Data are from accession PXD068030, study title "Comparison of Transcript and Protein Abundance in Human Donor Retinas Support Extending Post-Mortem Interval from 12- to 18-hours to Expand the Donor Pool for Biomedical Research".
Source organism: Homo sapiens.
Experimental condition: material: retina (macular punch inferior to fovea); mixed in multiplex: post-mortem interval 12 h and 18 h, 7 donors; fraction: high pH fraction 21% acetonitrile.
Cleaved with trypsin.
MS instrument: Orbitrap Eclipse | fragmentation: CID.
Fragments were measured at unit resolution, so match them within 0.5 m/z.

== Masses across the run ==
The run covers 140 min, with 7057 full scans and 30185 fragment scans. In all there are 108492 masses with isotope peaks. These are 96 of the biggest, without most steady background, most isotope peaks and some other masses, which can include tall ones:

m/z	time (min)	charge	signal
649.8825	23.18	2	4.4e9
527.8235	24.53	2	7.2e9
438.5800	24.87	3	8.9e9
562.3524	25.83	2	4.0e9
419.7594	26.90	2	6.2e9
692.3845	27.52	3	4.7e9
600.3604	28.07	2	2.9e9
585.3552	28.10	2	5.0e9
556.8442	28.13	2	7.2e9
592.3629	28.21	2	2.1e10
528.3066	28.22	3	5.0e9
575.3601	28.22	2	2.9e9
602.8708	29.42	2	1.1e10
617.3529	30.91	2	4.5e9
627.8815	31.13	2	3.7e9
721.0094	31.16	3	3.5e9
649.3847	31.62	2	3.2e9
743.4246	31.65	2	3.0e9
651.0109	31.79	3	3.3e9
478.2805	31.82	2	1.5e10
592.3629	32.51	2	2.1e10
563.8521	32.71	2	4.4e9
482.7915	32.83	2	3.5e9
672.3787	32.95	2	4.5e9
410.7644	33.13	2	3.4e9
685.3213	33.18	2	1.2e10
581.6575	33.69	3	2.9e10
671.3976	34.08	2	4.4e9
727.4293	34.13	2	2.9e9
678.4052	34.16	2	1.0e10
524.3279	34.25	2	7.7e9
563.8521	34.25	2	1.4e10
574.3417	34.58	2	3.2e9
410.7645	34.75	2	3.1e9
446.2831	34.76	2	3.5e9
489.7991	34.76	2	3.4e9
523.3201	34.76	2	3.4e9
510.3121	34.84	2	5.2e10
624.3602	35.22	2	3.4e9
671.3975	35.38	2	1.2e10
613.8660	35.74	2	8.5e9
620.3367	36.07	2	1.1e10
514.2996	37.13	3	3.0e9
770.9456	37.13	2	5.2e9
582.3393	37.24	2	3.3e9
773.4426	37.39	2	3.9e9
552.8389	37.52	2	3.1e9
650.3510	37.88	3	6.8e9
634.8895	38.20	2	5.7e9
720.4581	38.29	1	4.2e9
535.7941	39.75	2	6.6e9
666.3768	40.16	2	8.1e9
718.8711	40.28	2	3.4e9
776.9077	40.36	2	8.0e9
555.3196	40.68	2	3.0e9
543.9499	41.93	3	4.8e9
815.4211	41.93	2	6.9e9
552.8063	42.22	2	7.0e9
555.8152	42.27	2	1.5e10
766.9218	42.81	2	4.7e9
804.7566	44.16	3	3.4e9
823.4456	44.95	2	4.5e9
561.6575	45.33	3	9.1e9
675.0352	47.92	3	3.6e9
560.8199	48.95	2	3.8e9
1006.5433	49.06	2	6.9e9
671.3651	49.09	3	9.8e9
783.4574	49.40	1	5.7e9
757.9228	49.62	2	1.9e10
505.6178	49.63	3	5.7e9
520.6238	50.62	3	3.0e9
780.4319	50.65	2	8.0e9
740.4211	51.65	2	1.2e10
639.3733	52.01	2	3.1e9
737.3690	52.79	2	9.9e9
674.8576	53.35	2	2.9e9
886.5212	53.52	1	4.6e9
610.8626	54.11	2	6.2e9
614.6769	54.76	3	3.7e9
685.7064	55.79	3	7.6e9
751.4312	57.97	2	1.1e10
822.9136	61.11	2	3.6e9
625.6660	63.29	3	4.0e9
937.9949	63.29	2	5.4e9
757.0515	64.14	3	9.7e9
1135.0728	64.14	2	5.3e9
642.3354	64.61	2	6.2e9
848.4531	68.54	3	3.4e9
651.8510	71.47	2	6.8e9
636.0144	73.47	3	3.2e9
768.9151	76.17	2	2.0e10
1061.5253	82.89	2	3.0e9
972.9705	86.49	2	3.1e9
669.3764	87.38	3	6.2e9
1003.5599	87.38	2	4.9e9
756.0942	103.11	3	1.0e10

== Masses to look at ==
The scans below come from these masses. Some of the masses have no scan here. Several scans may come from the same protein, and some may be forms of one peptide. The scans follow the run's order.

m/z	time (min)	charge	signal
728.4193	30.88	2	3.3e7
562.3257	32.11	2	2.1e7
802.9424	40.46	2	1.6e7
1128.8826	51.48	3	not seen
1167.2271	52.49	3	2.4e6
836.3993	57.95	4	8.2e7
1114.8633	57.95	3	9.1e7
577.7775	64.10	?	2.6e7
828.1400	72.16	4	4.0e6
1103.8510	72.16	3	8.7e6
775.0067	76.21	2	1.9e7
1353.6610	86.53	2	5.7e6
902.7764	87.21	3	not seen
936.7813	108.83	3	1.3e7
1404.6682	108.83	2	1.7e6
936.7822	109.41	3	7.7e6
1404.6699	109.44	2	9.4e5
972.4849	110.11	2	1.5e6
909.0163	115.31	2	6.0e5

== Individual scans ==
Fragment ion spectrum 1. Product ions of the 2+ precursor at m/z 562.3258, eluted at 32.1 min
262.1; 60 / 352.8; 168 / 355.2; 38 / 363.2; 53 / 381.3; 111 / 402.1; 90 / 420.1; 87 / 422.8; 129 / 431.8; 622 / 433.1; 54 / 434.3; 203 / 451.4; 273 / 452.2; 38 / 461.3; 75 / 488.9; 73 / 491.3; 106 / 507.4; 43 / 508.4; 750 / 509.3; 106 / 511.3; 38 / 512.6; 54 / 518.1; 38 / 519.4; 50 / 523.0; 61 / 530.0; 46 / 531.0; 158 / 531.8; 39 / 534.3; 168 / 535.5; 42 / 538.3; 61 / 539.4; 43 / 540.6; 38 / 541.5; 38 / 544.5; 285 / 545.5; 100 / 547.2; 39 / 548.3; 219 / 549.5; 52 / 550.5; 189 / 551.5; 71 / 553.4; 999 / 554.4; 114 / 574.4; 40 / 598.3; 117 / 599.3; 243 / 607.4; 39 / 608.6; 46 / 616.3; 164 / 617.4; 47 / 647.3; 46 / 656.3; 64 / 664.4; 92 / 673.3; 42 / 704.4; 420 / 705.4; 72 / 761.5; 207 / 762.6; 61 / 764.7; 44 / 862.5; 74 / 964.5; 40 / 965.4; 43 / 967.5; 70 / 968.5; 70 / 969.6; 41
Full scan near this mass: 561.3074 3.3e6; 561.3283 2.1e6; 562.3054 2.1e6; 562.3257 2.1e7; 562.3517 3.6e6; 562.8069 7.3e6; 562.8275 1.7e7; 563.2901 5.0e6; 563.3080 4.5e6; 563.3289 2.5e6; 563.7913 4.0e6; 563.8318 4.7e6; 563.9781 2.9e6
Matches: {"FNTGPVGK(tmtpro)": 0.99}
Annotated peaks: precursor-H2O(2+) = 553.4 | y2 = 508.4 | y6(2+) = 431.8 | y4 = 704.4 | y1 = 451.4 | b6-NH3 = 599.3 | y5 = 761.5 | y1-NH3 = 434.3 | y4(2+) = 352.8 | b6 = 616.3 | y6-H2O(2+) = 422.8 | b6-H2O = 598.3 | y5(2+) = 381.3 | y2 iso1 = 509.3 | y2-NH3 = 491.3 | b4-H2O = 402.1 | b4 = 420.1 | y6 = 862.5 | y4 iso1 = 705.4 | b7-NH3 = 656.3 | y5 iso1 = 762.6 | b2 = 262.1 | b3 = 363.2 | b6 iso1 = 617.4 | b7 = 673.3 | y3 = 607.4 | y1 iso1 = 452.2

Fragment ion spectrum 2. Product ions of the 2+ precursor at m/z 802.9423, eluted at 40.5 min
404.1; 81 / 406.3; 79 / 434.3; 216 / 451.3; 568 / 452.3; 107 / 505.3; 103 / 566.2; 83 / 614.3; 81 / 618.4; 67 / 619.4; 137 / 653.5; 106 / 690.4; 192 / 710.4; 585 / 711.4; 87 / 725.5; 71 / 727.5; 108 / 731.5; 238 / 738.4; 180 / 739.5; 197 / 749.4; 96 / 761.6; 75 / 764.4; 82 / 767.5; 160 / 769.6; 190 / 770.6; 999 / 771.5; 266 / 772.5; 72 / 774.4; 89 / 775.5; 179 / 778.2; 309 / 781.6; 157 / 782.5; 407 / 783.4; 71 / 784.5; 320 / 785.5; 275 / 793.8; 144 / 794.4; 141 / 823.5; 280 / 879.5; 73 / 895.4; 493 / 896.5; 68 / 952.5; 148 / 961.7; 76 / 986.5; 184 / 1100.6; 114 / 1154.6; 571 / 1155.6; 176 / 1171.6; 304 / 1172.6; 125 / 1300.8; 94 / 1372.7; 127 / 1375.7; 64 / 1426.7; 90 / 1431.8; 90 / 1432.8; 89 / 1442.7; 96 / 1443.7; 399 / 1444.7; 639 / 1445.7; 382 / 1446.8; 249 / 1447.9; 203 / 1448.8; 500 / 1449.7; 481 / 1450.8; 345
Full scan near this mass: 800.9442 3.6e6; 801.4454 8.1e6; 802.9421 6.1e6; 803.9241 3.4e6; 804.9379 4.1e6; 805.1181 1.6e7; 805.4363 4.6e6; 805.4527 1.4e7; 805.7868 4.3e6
Matches: {"(tmtpro)-EANYIGSDK(tmtpro)": 0.99}
Annotated peaks: y4 = 710.4 | b8 = 1154.6 | y1 = 451.3 | b5 = 895.4 | b4 = 782.5 | y8 = 1171.6 | y5 = 823.5 | b1 = 434.3 | y6 = 986.5 | b8 iso1 = 1155.6 | b6 = 952.5 | precursor-H2O(2+) = 793.8 | b3 = 619.4 | y8 iso1 = 1172.6 | y7 = 1100.6 | y1 iso1 = 452.3 | y3 = 653.5 | b2 = 505.3 | y4 iso1 = 711.4 | y2 = 566.2 | b4-H2O = 764.4 | a1 = 406.3 | b4 iso1 = 783.4 | b5 iso1 = 896.5

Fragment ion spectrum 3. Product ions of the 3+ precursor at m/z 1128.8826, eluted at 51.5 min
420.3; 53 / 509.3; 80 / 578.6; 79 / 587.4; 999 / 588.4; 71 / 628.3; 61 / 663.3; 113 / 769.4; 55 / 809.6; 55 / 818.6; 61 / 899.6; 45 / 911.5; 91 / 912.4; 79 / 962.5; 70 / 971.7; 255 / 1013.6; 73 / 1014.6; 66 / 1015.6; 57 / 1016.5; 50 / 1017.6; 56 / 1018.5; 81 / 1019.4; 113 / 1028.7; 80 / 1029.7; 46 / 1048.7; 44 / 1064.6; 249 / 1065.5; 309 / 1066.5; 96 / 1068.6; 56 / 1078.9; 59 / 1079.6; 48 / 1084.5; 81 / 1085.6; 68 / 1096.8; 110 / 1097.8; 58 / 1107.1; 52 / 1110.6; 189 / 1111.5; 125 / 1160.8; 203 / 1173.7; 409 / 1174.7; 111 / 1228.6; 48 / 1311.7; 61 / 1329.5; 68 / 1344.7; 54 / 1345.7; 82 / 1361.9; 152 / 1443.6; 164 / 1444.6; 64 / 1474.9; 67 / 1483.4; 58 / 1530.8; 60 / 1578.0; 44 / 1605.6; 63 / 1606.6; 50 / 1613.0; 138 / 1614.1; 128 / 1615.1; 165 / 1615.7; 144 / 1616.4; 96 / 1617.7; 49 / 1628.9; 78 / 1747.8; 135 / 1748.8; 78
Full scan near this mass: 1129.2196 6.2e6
Matches: {"(tmtpro)-DQDTWDYTNPNLSGQGDPGSNPNK(tmtpro)R": 0.99}
Annotated peaks: y8(2+) = 587.4 | y8 = 1173.7 | b6 = 1065.5 | y16(2+) = 971.7 | y19(2+) = 1160.8 | b9 = 1443.6 | y22(2+) = 1361.9 | y6 or y17-H2O(2+) = 1019.4 | b3 = 663.3 | y8 iso1 = 1174.7 | b6 iso1 = 1066.5 | y10 = 1345.7 | y17(2+) = 1028.7 | y16-H2O(2+) = 962.5 | b8 = 1329.5 | b9 iso1 = 1444.6 | y4 = 818.6 | y12 = 1530.8 | y18(2+) = 1078.9 | y24(2+) = 1483.4 | y13(2+) = 809.6 | b1 = 420.3 | y13 = 1617.7 | b7 = 1228.6

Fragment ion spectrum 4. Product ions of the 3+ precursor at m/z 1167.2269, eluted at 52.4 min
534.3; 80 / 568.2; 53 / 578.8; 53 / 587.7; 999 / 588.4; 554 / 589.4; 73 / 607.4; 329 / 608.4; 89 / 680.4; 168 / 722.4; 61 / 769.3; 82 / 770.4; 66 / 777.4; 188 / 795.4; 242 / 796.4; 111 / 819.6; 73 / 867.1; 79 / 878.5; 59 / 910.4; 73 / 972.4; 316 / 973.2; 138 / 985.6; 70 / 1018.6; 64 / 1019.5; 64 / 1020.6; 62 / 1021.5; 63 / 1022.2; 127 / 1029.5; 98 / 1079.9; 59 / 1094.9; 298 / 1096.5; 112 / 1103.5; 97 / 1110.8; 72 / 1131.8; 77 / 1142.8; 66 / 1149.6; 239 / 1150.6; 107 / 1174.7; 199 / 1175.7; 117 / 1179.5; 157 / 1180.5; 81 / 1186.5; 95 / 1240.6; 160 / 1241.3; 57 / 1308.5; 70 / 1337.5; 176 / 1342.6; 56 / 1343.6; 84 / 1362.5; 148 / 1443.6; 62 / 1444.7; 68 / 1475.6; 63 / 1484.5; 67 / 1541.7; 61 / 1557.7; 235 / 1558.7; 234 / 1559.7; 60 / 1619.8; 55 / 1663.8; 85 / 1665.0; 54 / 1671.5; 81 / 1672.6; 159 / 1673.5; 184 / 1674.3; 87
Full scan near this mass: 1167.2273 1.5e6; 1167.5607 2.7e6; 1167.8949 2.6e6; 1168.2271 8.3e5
Matches: {"(tmtpro)-NDQDTWDYTNPNLSGQGDPGSNPN(deam)K(tmtpro)R": 0.98}
Annotated peaks: y8(2+) = 587.7 | y2 = 607.4 | y16(2+) = 972.4 | b10 = 1557.7 | b10 iso1 = 1558.7 | y8 = 1174.7 | b4 = 777.4 | b20(2+) = 1240.6 | b7 = 1179.5 | y22(2+) = 1362.5 | y8 iso1 = 1175.7 | y17(2+) = 1029.5 | y2 iso1 = 608.4 | b25(2+) = 1663.8 | b7 iso1 = 1180.5 | b2 = 534.3 | y4 = 819.6 | b9 iso1 = 1444.7 | b9 = 1443.6 | y3 = 722.4 | b5 = 878.5 | b8 = 1342.6

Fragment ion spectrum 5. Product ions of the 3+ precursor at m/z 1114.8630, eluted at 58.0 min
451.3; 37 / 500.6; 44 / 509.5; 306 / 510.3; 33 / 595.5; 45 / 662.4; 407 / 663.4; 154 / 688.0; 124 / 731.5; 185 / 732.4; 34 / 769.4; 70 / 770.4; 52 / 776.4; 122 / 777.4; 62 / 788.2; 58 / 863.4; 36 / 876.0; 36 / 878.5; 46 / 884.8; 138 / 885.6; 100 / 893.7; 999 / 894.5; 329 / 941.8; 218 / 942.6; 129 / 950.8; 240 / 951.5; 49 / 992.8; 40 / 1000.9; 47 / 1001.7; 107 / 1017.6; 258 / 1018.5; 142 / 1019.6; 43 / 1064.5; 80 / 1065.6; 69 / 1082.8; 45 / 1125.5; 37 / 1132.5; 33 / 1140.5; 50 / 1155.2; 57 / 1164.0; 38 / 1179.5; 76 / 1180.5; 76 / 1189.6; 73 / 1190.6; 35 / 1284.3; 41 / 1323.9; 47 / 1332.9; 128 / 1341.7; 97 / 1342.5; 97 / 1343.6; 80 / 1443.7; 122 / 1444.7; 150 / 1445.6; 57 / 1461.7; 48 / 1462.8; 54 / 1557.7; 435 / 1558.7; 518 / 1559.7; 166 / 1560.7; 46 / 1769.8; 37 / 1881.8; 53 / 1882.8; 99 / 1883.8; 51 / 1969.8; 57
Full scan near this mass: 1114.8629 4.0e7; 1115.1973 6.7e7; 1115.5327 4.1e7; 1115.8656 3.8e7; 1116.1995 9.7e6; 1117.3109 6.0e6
Against scan 4, the neutral mass is about 157.09 Da lighter. Shared peaks include scan 4's b4, b5, b7, b8, b9 and b10. Shifted by that mass, divided by the ion's charge: scan 4's y4 to 662.4 (y3 here), y8 to 1017.6 (y7 here), y8(2+) to 509.5 (y7(2+) here), y16(2+) to 893.7 (y15(2+) here), y17(2+) to 950.8 (y16(2+) here).
Matches: {"(tmtpro)-NDQDTWDYTNPNLSGQGDPGSNPNK(tmtpro)": 0.99}
Annotated peaks: y15(2+) = 893.7 | b10 iso1 = 1558.7 | b10 = 1557.7 | y3 = 662.4 | y7(2+) = 509.5 | y7 = 1017.6 | y16(2+) = 950.8 | b13(2+) or y16-H2O(2+) = 941.8 | y12(2+) = 731.5 | y3 iso1 = 663.4 | y12-NH3 = 1444.7 | y7 iso1 = 1018.5 | b12(2+) or y15-H2O(2+) = 884.8 | y11(2+) = 688.0 | b9 = 1443.7 | y4 = 776.4 | y16-NH3 = 1882.8 | b8 = 1342.5 | b6 = 1064.5 | b8 iso1 = 1343.6 | b7 = 1179.5 | y9 = 1189.6 | b6 iso1 = 1065.6 | b4 = 777.4 | y13(2+) = 788.2 | y12-NH3 iso1 = 1445.6 | y24(2+) = 1462.8 | b13 = 1881.8 | y16-NH3 iso1 = 1883.8 | y19(2+) = 1140.5 | y12 = 1461.7 | y17(2+) = 1000.9 | b5 = 878.5 | y9(2+) = 595.5 | y1 = 451.3 | b12-H2O(2+) = 876.0 | y5 = 863.4 | y9 iso1 = 1190.6 | y8 = 1132.5

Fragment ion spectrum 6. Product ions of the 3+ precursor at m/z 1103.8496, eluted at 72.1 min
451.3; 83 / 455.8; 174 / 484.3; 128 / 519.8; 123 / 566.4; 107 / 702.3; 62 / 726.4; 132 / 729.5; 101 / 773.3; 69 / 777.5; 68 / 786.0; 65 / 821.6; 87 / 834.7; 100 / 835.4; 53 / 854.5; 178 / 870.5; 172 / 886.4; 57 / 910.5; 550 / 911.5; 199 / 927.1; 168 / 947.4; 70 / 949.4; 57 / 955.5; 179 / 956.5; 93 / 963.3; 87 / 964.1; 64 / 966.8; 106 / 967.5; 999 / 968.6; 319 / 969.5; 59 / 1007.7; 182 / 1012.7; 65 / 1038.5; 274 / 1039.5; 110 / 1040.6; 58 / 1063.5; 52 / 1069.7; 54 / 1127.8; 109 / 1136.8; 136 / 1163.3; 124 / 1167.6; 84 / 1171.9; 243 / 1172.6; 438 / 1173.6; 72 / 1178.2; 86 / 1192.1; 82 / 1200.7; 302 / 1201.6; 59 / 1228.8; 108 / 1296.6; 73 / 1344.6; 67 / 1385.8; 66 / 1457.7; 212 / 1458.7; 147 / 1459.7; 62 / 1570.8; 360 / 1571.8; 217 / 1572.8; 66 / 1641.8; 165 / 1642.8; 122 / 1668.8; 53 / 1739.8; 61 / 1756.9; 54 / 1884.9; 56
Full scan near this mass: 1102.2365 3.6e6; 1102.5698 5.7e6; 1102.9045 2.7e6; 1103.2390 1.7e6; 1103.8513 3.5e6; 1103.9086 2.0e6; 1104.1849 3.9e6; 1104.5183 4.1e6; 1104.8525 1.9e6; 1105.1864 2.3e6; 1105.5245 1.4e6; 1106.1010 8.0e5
Matches: {"(tmtpro)-SFDSLTGC(cam)GDIIADQEEEAGPSC(cam)DK(tmtpro)": 0.99}
Annotated peaks: y6 = 967.5 | y5 = 910.5 | b12 = 1570.8 | y6 iso1 = 968.6 | b20(2+) = 1200.7 | y7 = 1038.5 | b19(2+) = 1171.9 | b12 iso1 = 1571.8 | b11 = 1457.7 | y5 iso1 = 911.5 | b16(2+) = 1007.7 | b6 = 955.5 | b5 = 854.5 | y5(2+) = 455.8 | y13(2+) = 870.5 | y14(2+) = 927.1 | b13 = 1641.8 | b11 iso1 = 1458.7 | b18(2+) = 1136.8 | y3 = 726.4 | y6(2+) = 484.3 | b19-H2O(2+) = 1163.3 | y7(2+) = 519.8 | b13 iso1 = 1642.8 | y7 iso1 = 1039.5 | b18-H2O(2+) = 1127.8 | y20(2+) = 1228.8 | y2 = 566.4 | b11(2+) = 729.5 | y12(2+) = 834.7 | b6 iso1 = 956.5 | b13(2+) = 821.6 | y19(2+) = 1178.2 | y8 = 1167.6 | y1 = 451.3 | y9 = 1296.6 | b10 = 1344.6 | b12(2+) = 786.0 | b7 = 1012.7 | y13 = 1739.8 | y6-H2O = 949.4 | b15 = 1884.9 | y17(2+) = 1069.7 | b14 = 1756.9 | y12 = 1668.8

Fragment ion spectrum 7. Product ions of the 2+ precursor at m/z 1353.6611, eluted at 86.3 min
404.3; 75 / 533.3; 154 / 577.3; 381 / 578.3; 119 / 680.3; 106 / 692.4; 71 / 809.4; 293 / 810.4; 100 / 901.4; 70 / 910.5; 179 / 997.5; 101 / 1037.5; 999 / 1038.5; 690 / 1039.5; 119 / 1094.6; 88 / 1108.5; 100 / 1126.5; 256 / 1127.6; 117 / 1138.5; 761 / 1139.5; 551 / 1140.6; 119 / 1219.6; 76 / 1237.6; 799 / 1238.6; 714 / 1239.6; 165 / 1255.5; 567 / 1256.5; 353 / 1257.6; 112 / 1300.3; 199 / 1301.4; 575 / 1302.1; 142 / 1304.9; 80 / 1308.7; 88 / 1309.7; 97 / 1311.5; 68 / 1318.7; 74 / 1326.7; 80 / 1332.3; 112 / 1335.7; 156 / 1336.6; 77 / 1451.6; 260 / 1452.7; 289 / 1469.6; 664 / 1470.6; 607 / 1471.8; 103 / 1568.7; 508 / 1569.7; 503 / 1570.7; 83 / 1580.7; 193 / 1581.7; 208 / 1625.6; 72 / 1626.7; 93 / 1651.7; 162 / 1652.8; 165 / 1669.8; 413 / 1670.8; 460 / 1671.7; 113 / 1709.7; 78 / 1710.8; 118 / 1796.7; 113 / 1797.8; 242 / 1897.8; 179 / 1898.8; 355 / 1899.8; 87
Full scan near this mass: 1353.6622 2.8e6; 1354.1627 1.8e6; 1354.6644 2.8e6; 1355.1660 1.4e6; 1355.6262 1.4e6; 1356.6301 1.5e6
Matches: {"(tmtpro)-VEFETSEEVDVTPTFDTMGLR": 0.99}
Annotated peaks: y9 = 1037.5 | y11 = 1237.6 | y10 = 1138.5 | y11 iso1 = 1238.6 | y9 iso1 = 1038.5 | b10 = 1469.6 | b10 iso1 = 1470.6 | b8 = 1255.5 | y10 iso1 = 1139.5 | b11 = 1568.7 | b11 iso1 = 1569.7 | b12 iso1 = 1670.8 | b12 = 1669.8 | y5 = 577.3 | b8 iso1 = 1256.5 | b4 = 809.4 | y13 or b10-H2O = 1451.6 | b7 = 1126.5 | y14 iso1 = 1581.7 | y14 = 1580.7 | b5 = 910.5 | y17 = 1897.8 | b12-H2O iso1 = 1652.8 | b12-H2O = 1651.7 | b2 = 533.3 | y5 iso1 = 578.3 | b7 iso1 = 1127.6 | y16 = 1796.7 | b3 = 680.3 | b6 = 997.5 | b7-H2O = 1108.5 | b4 iso1 = 810.4 | a9 = 1326.7 | y15 = 1709.7 | y11-H2O = 1219.6 | b1 = 404.3 | y6 = 692.4

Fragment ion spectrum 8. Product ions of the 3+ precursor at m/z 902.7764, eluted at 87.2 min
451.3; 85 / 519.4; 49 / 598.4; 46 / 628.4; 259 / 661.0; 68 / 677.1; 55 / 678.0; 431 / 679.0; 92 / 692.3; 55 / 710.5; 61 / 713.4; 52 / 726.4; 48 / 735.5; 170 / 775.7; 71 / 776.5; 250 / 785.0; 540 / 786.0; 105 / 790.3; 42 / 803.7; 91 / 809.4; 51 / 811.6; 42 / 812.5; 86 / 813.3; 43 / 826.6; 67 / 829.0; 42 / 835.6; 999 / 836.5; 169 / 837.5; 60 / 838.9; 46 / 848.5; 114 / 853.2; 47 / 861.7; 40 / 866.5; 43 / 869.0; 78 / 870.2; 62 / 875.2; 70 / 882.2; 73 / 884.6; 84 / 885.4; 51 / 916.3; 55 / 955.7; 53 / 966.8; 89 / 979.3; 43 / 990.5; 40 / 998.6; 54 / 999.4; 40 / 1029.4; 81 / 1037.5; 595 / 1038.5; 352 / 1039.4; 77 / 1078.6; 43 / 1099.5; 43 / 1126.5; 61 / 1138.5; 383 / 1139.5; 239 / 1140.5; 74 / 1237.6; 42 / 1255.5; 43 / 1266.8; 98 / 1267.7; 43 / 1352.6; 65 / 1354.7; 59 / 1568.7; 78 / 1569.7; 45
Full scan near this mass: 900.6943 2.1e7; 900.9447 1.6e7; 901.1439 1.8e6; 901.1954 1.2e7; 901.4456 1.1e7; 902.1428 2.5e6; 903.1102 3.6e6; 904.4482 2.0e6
The same neutral mass as scan 7, in a different charge state. Shared peaks include that scan's b4, b7, b8, b11, y6, y9 and y10.
Matches: {"(tmtpro)-VEFETSEEVDVTPTFDTMGLR": 0.90}
Annotated peaks: b12(2+) = 835.6 | y9 = 1037.5 | b11(2+) = 785.0 | b9(2+) = 678.0 | y10 = 1138.5 | y9 iso1 = 1038.5 | b8(2+) = 628.4 | y10 iso1 = 1139.5 | b10(2+) = 735.5 | b20(2+) = 1266.8 | b11 = 1568.7 | y12 = 1352.6 | b7 = 1126.5 | b9 = 1354.7 | y6 = 692.3 | b4 = 809.4 | y9(2+) = 519.4 | b11 iso1 = 1569.7 | b8 = 1255.5

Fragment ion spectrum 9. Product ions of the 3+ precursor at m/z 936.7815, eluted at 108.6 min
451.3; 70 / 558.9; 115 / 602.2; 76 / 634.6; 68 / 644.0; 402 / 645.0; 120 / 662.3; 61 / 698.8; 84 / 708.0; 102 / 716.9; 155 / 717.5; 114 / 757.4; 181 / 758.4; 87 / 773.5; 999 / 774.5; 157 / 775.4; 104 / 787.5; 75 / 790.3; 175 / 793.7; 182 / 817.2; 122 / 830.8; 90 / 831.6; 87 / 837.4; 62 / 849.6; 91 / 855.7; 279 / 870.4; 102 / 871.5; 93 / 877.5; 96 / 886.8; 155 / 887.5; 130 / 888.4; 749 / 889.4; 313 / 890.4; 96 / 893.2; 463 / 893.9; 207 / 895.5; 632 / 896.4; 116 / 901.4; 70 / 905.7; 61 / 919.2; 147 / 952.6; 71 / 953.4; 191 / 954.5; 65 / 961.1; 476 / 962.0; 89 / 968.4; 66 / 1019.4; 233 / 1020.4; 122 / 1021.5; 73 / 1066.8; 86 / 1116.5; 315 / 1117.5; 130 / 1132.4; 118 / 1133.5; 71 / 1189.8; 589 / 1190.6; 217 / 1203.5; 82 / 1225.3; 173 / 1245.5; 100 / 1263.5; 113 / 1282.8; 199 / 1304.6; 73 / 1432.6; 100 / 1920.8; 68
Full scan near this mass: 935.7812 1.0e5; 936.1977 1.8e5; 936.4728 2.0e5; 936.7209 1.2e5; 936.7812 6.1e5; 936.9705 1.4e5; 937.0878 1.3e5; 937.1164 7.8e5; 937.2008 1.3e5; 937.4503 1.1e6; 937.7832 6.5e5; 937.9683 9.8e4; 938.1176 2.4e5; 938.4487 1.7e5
Matches: {"(tmtpro)-DIEQYYSTQIDEMPM(ox)NVADLI": 0.98}
Annotated peaks: b10(2+) = 773.5 | y8 = 888.4 | b12(2+) = 895.5 | b17(2+) = 1189.8 | b13(2+) = 961.1 | b6 = 1116.5 | y8 iso1 = 889.4 | y9 = 1019.4 | b19(2+) = 1282.8 | b5 = 953.4 | b4 = 790.3 | b18(2+) = 1225.3 | b9(2+) = 716.9 | b6 iso1 = 1117.5 | y9 iso1 = 1020.4 | b6(2+) = 558.9 | y11 = 1263.5 | y8-H2O = 870.4 | y11-H2O = 1245.5 | b9 = 1432.6 | b11(2+) = 830.8 | b7 = 1203.5 | b7(2+) = 602.2 | b8 = 1304.6 | b13 = 1920.8 | b5 iso1 = 954.5 | b3 = 662.3

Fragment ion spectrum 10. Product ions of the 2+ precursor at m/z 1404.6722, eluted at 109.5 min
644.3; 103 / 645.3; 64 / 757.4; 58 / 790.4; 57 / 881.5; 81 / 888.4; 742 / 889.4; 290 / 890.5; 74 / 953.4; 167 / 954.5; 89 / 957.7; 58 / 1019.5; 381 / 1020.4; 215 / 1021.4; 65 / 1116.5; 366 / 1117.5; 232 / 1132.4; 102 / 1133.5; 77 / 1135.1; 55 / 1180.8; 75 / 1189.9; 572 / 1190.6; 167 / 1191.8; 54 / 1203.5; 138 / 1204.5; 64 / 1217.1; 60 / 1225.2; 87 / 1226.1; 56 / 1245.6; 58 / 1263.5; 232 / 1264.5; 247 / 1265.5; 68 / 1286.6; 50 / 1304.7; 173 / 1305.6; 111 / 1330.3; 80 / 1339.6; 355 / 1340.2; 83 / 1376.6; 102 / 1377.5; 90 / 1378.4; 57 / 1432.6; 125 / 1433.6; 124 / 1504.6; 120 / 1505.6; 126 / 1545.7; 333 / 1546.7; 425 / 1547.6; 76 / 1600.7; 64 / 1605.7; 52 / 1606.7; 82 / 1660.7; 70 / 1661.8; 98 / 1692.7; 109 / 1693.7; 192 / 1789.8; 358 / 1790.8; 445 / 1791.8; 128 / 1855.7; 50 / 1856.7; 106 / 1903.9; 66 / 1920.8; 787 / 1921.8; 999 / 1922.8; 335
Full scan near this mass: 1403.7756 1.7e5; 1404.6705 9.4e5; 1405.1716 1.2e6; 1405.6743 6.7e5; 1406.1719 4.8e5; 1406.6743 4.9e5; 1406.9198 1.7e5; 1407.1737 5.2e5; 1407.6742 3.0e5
The same neutral mass as scan 9, in a different charge state. The peaks in common include scan 9's b6, b7, b8, b9, b13, y8, y9 and y11.
Matches: {"(tmtpro)-DIEQYYSTQIDEMPM(ox)NVADLI": 0.99}
Annotated peaks: b13 iso1 = 1921.8 | b13 = 1920.8 | y8 = 888.4 | b12 iso1 = 1790.8 | y9 = 1019.5 | b6 = 1116.5 | b12 = 1789.8 | b10 = 1545.7 | y8 iso1 = 889.4 | y11 = 1263.5 | b6 iso1 = 1117.5 | y9 iso1 = 1020.4 | b8 = 1304.7 | b5 = 953.4 | b7 = 1203.5 | y13 iso1 = 1505.6 | b9 = 1432.6 | b9 iso1 = 1433.6 | y13 = 1504.6 | b8 iso1 = 1305.6 | y15 = 1692.7 | y6 or b3-H2O = 644.3 | y12 = 1376.6 | y12 iso1 = 1377.5 | b5 iso1 = 954.5 | b11 = 1660.7 | b13-NH3 = 1903.9 | b7 iso1 = 1204.5 | y11-H2O = 1245.6 | b4 = 790.4 | y14 = 1605.7 | y16 = 1855.7 | b8-H2O = 1286.6

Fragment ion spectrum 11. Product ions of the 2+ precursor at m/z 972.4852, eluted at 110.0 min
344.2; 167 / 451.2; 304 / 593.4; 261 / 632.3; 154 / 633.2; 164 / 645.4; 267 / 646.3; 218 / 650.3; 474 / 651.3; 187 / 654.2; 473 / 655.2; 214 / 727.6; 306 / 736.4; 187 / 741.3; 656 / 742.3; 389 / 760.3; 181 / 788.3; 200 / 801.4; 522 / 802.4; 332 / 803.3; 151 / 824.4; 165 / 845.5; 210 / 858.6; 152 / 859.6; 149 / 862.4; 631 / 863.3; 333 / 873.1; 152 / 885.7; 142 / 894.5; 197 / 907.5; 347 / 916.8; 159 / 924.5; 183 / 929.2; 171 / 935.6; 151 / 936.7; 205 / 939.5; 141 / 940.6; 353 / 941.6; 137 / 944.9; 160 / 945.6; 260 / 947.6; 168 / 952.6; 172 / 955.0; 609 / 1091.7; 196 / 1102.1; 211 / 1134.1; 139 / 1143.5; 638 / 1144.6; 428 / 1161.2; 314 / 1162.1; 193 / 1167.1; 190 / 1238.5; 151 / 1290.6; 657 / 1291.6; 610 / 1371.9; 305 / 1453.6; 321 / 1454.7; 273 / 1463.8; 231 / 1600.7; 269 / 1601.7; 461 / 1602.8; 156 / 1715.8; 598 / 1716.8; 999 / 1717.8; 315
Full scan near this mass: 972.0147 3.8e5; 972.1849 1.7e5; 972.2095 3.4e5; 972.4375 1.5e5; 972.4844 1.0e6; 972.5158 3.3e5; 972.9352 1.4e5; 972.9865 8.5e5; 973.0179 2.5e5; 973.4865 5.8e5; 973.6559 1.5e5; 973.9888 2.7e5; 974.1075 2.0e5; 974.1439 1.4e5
Matches: {"(tmtpro)-TEDPDLPAFYFDPL": 0.99}
Annotated peaks: b9 = 1290.6 | b8 = 1143.5 | b5 = 862.4 | b9 iso1 = 1291.6 | b12 = 1715.8 | y6 = 801.4 | b3 = 650.3 | y5 = 654.2 | b8 iso1 = 1144.6 | b5 iso1 = 863.3 | y6 iso1 = 802.4 | b10 = 1453.6 | b10 iso1 = 1454.7 | b11 = 1600.7 | y5 iso1 = 655.2 | b3 iso1 = 651.3 | a6 = 947.6 | y3 = 344.2 | b3-H2O = 632.3

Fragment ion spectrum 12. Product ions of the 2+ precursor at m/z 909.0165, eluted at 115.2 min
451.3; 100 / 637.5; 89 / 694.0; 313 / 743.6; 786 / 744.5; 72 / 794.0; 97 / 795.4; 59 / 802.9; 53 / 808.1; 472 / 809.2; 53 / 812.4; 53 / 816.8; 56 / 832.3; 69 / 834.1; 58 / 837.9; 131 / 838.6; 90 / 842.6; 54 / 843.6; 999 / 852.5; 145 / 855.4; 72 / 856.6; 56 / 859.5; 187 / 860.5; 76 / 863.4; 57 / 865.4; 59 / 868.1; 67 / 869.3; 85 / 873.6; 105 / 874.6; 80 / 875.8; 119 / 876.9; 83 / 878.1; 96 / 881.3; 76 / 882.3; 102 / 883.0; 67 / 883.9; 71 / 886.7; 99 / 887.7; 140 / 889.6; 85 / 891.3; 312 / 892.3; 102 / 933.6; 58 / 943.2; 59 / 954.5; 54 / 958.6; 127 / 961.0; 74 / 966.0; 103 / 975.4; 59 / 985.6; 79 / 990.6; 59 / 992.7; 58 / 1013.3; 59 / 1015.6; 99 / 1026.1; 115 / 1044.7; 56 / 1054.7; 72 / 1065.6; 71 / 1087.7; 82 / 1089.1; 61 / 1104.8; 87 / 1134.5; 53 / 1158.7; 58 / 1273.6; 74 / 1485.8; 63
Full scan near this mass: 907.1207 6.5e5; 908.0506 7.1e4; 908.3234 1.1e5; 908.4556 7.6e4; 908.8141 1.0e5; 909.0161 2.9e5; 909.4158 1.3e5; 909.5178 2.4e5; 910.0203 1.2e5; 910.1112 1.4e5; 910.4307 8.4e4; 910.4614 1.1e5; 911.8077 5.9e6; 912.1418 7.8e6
Matches: {"(tmtpro)-GLIDGVVEADLVEAL": 0.90}
Annotated peaks: b6 or y8 = 859.5 | y9 or b7 = 958.6 | b8 = 1087.7 | b10 = 1273.6 | b12 = 1485.8 | b9 = 1158.7

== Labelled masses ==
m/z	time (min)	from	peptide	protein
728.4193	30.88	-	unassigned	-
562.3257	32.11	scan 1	FNTGPVGK(tmtpro)	PRPF8
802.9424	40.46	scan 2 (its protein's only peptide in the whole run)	(tmtpro)-EANYIGSDK(tmtpro)	SAA2 (or a close relative) (rests on one peptide)
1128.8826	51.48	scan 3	(tmtpro)-DQDTWDYTNPNLSGQGDPGSNPNK(tmtpro)R	HNRNPL
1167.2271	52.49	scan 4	(tmtpro)-NDQDTWDYTNPNLSGQGDPGSNPN(deam)K(tmtpro)R	HNRNPL
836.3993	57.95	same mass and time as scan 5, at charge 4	(tmtpro)-NDQDTWDYTNPNLSGQGDPGSNPNK(tmtpro)	HNRNPL
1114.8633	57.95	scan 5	(tmtpro)-NDQDTWDYTNPNLSGQGDPGSNPNK(tmtpro)	HNRNPL
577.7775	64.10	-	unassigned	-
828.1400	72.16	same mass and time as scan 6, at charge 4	(tmtpro)-SFDSLTGC(cam)GDIIADQEEEAGPSC(cam)DK(tmtpro)	AMER2
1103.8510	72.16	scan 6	(tmtpro)-SFDSLTGC(cam)GDIIADQEEEAGPSC(cam)DK(tmtpro)	AMER2
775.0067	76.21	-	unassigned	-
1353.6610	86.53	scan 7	(tmtpro)-VEFETSEEVDVTPTFDTMGLR	EIF4A3
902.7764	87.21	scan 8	(tmtpro)-VEFETSEEVDVTPTFDTMGLR	EIF4A3
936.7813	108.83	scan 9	(tmtpro)-DIEQYYSTQIDEMPM(ox)NVADLI	EIF4A3
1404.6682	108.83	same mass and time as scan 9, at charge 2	(tmtpro)-DIEQYYSTQIDEMPM(ox)NVADLI	EIF4A3
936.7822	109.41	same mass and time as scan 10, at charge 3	(tmtpro)-DIEQYYSTQIDEMPM(ox)NVADLI	EIF4A3
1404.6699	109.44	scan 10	(tmtpro)-DIEQYYSTQIDEMPM(ox)NVADLI	EIF4A3
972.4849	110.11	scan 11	(tmtpro)-TEDPDLPAFYFDPL	PRPF8
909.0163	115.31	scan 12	(tmtpro)-GLIDGVVEADLVEAL	HNRNPL

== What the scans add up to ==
- Scans 1 and 11: 2 peptides of Pre-mRNA-processing-splicing factor 8 (PRPF8, Q6P2Q9). These scans cover residues 342-355 and 616-623 of its 2335 residues.
- Scans 3, 4, 5 and 12: 4 peptides of Heterogeneous nuclear ribonucleoprotein L (HNRNPL, P14866). These scans cover residues 108-122 and 278-303 of its 589 residues.
- Scans 7, 8, 9 and 10: 2 peptides of Eukaryotic initiation factor 4A-III (EIF4A3, P38919). These scans cover residues 26-46 and 391-411 of its 411 residues.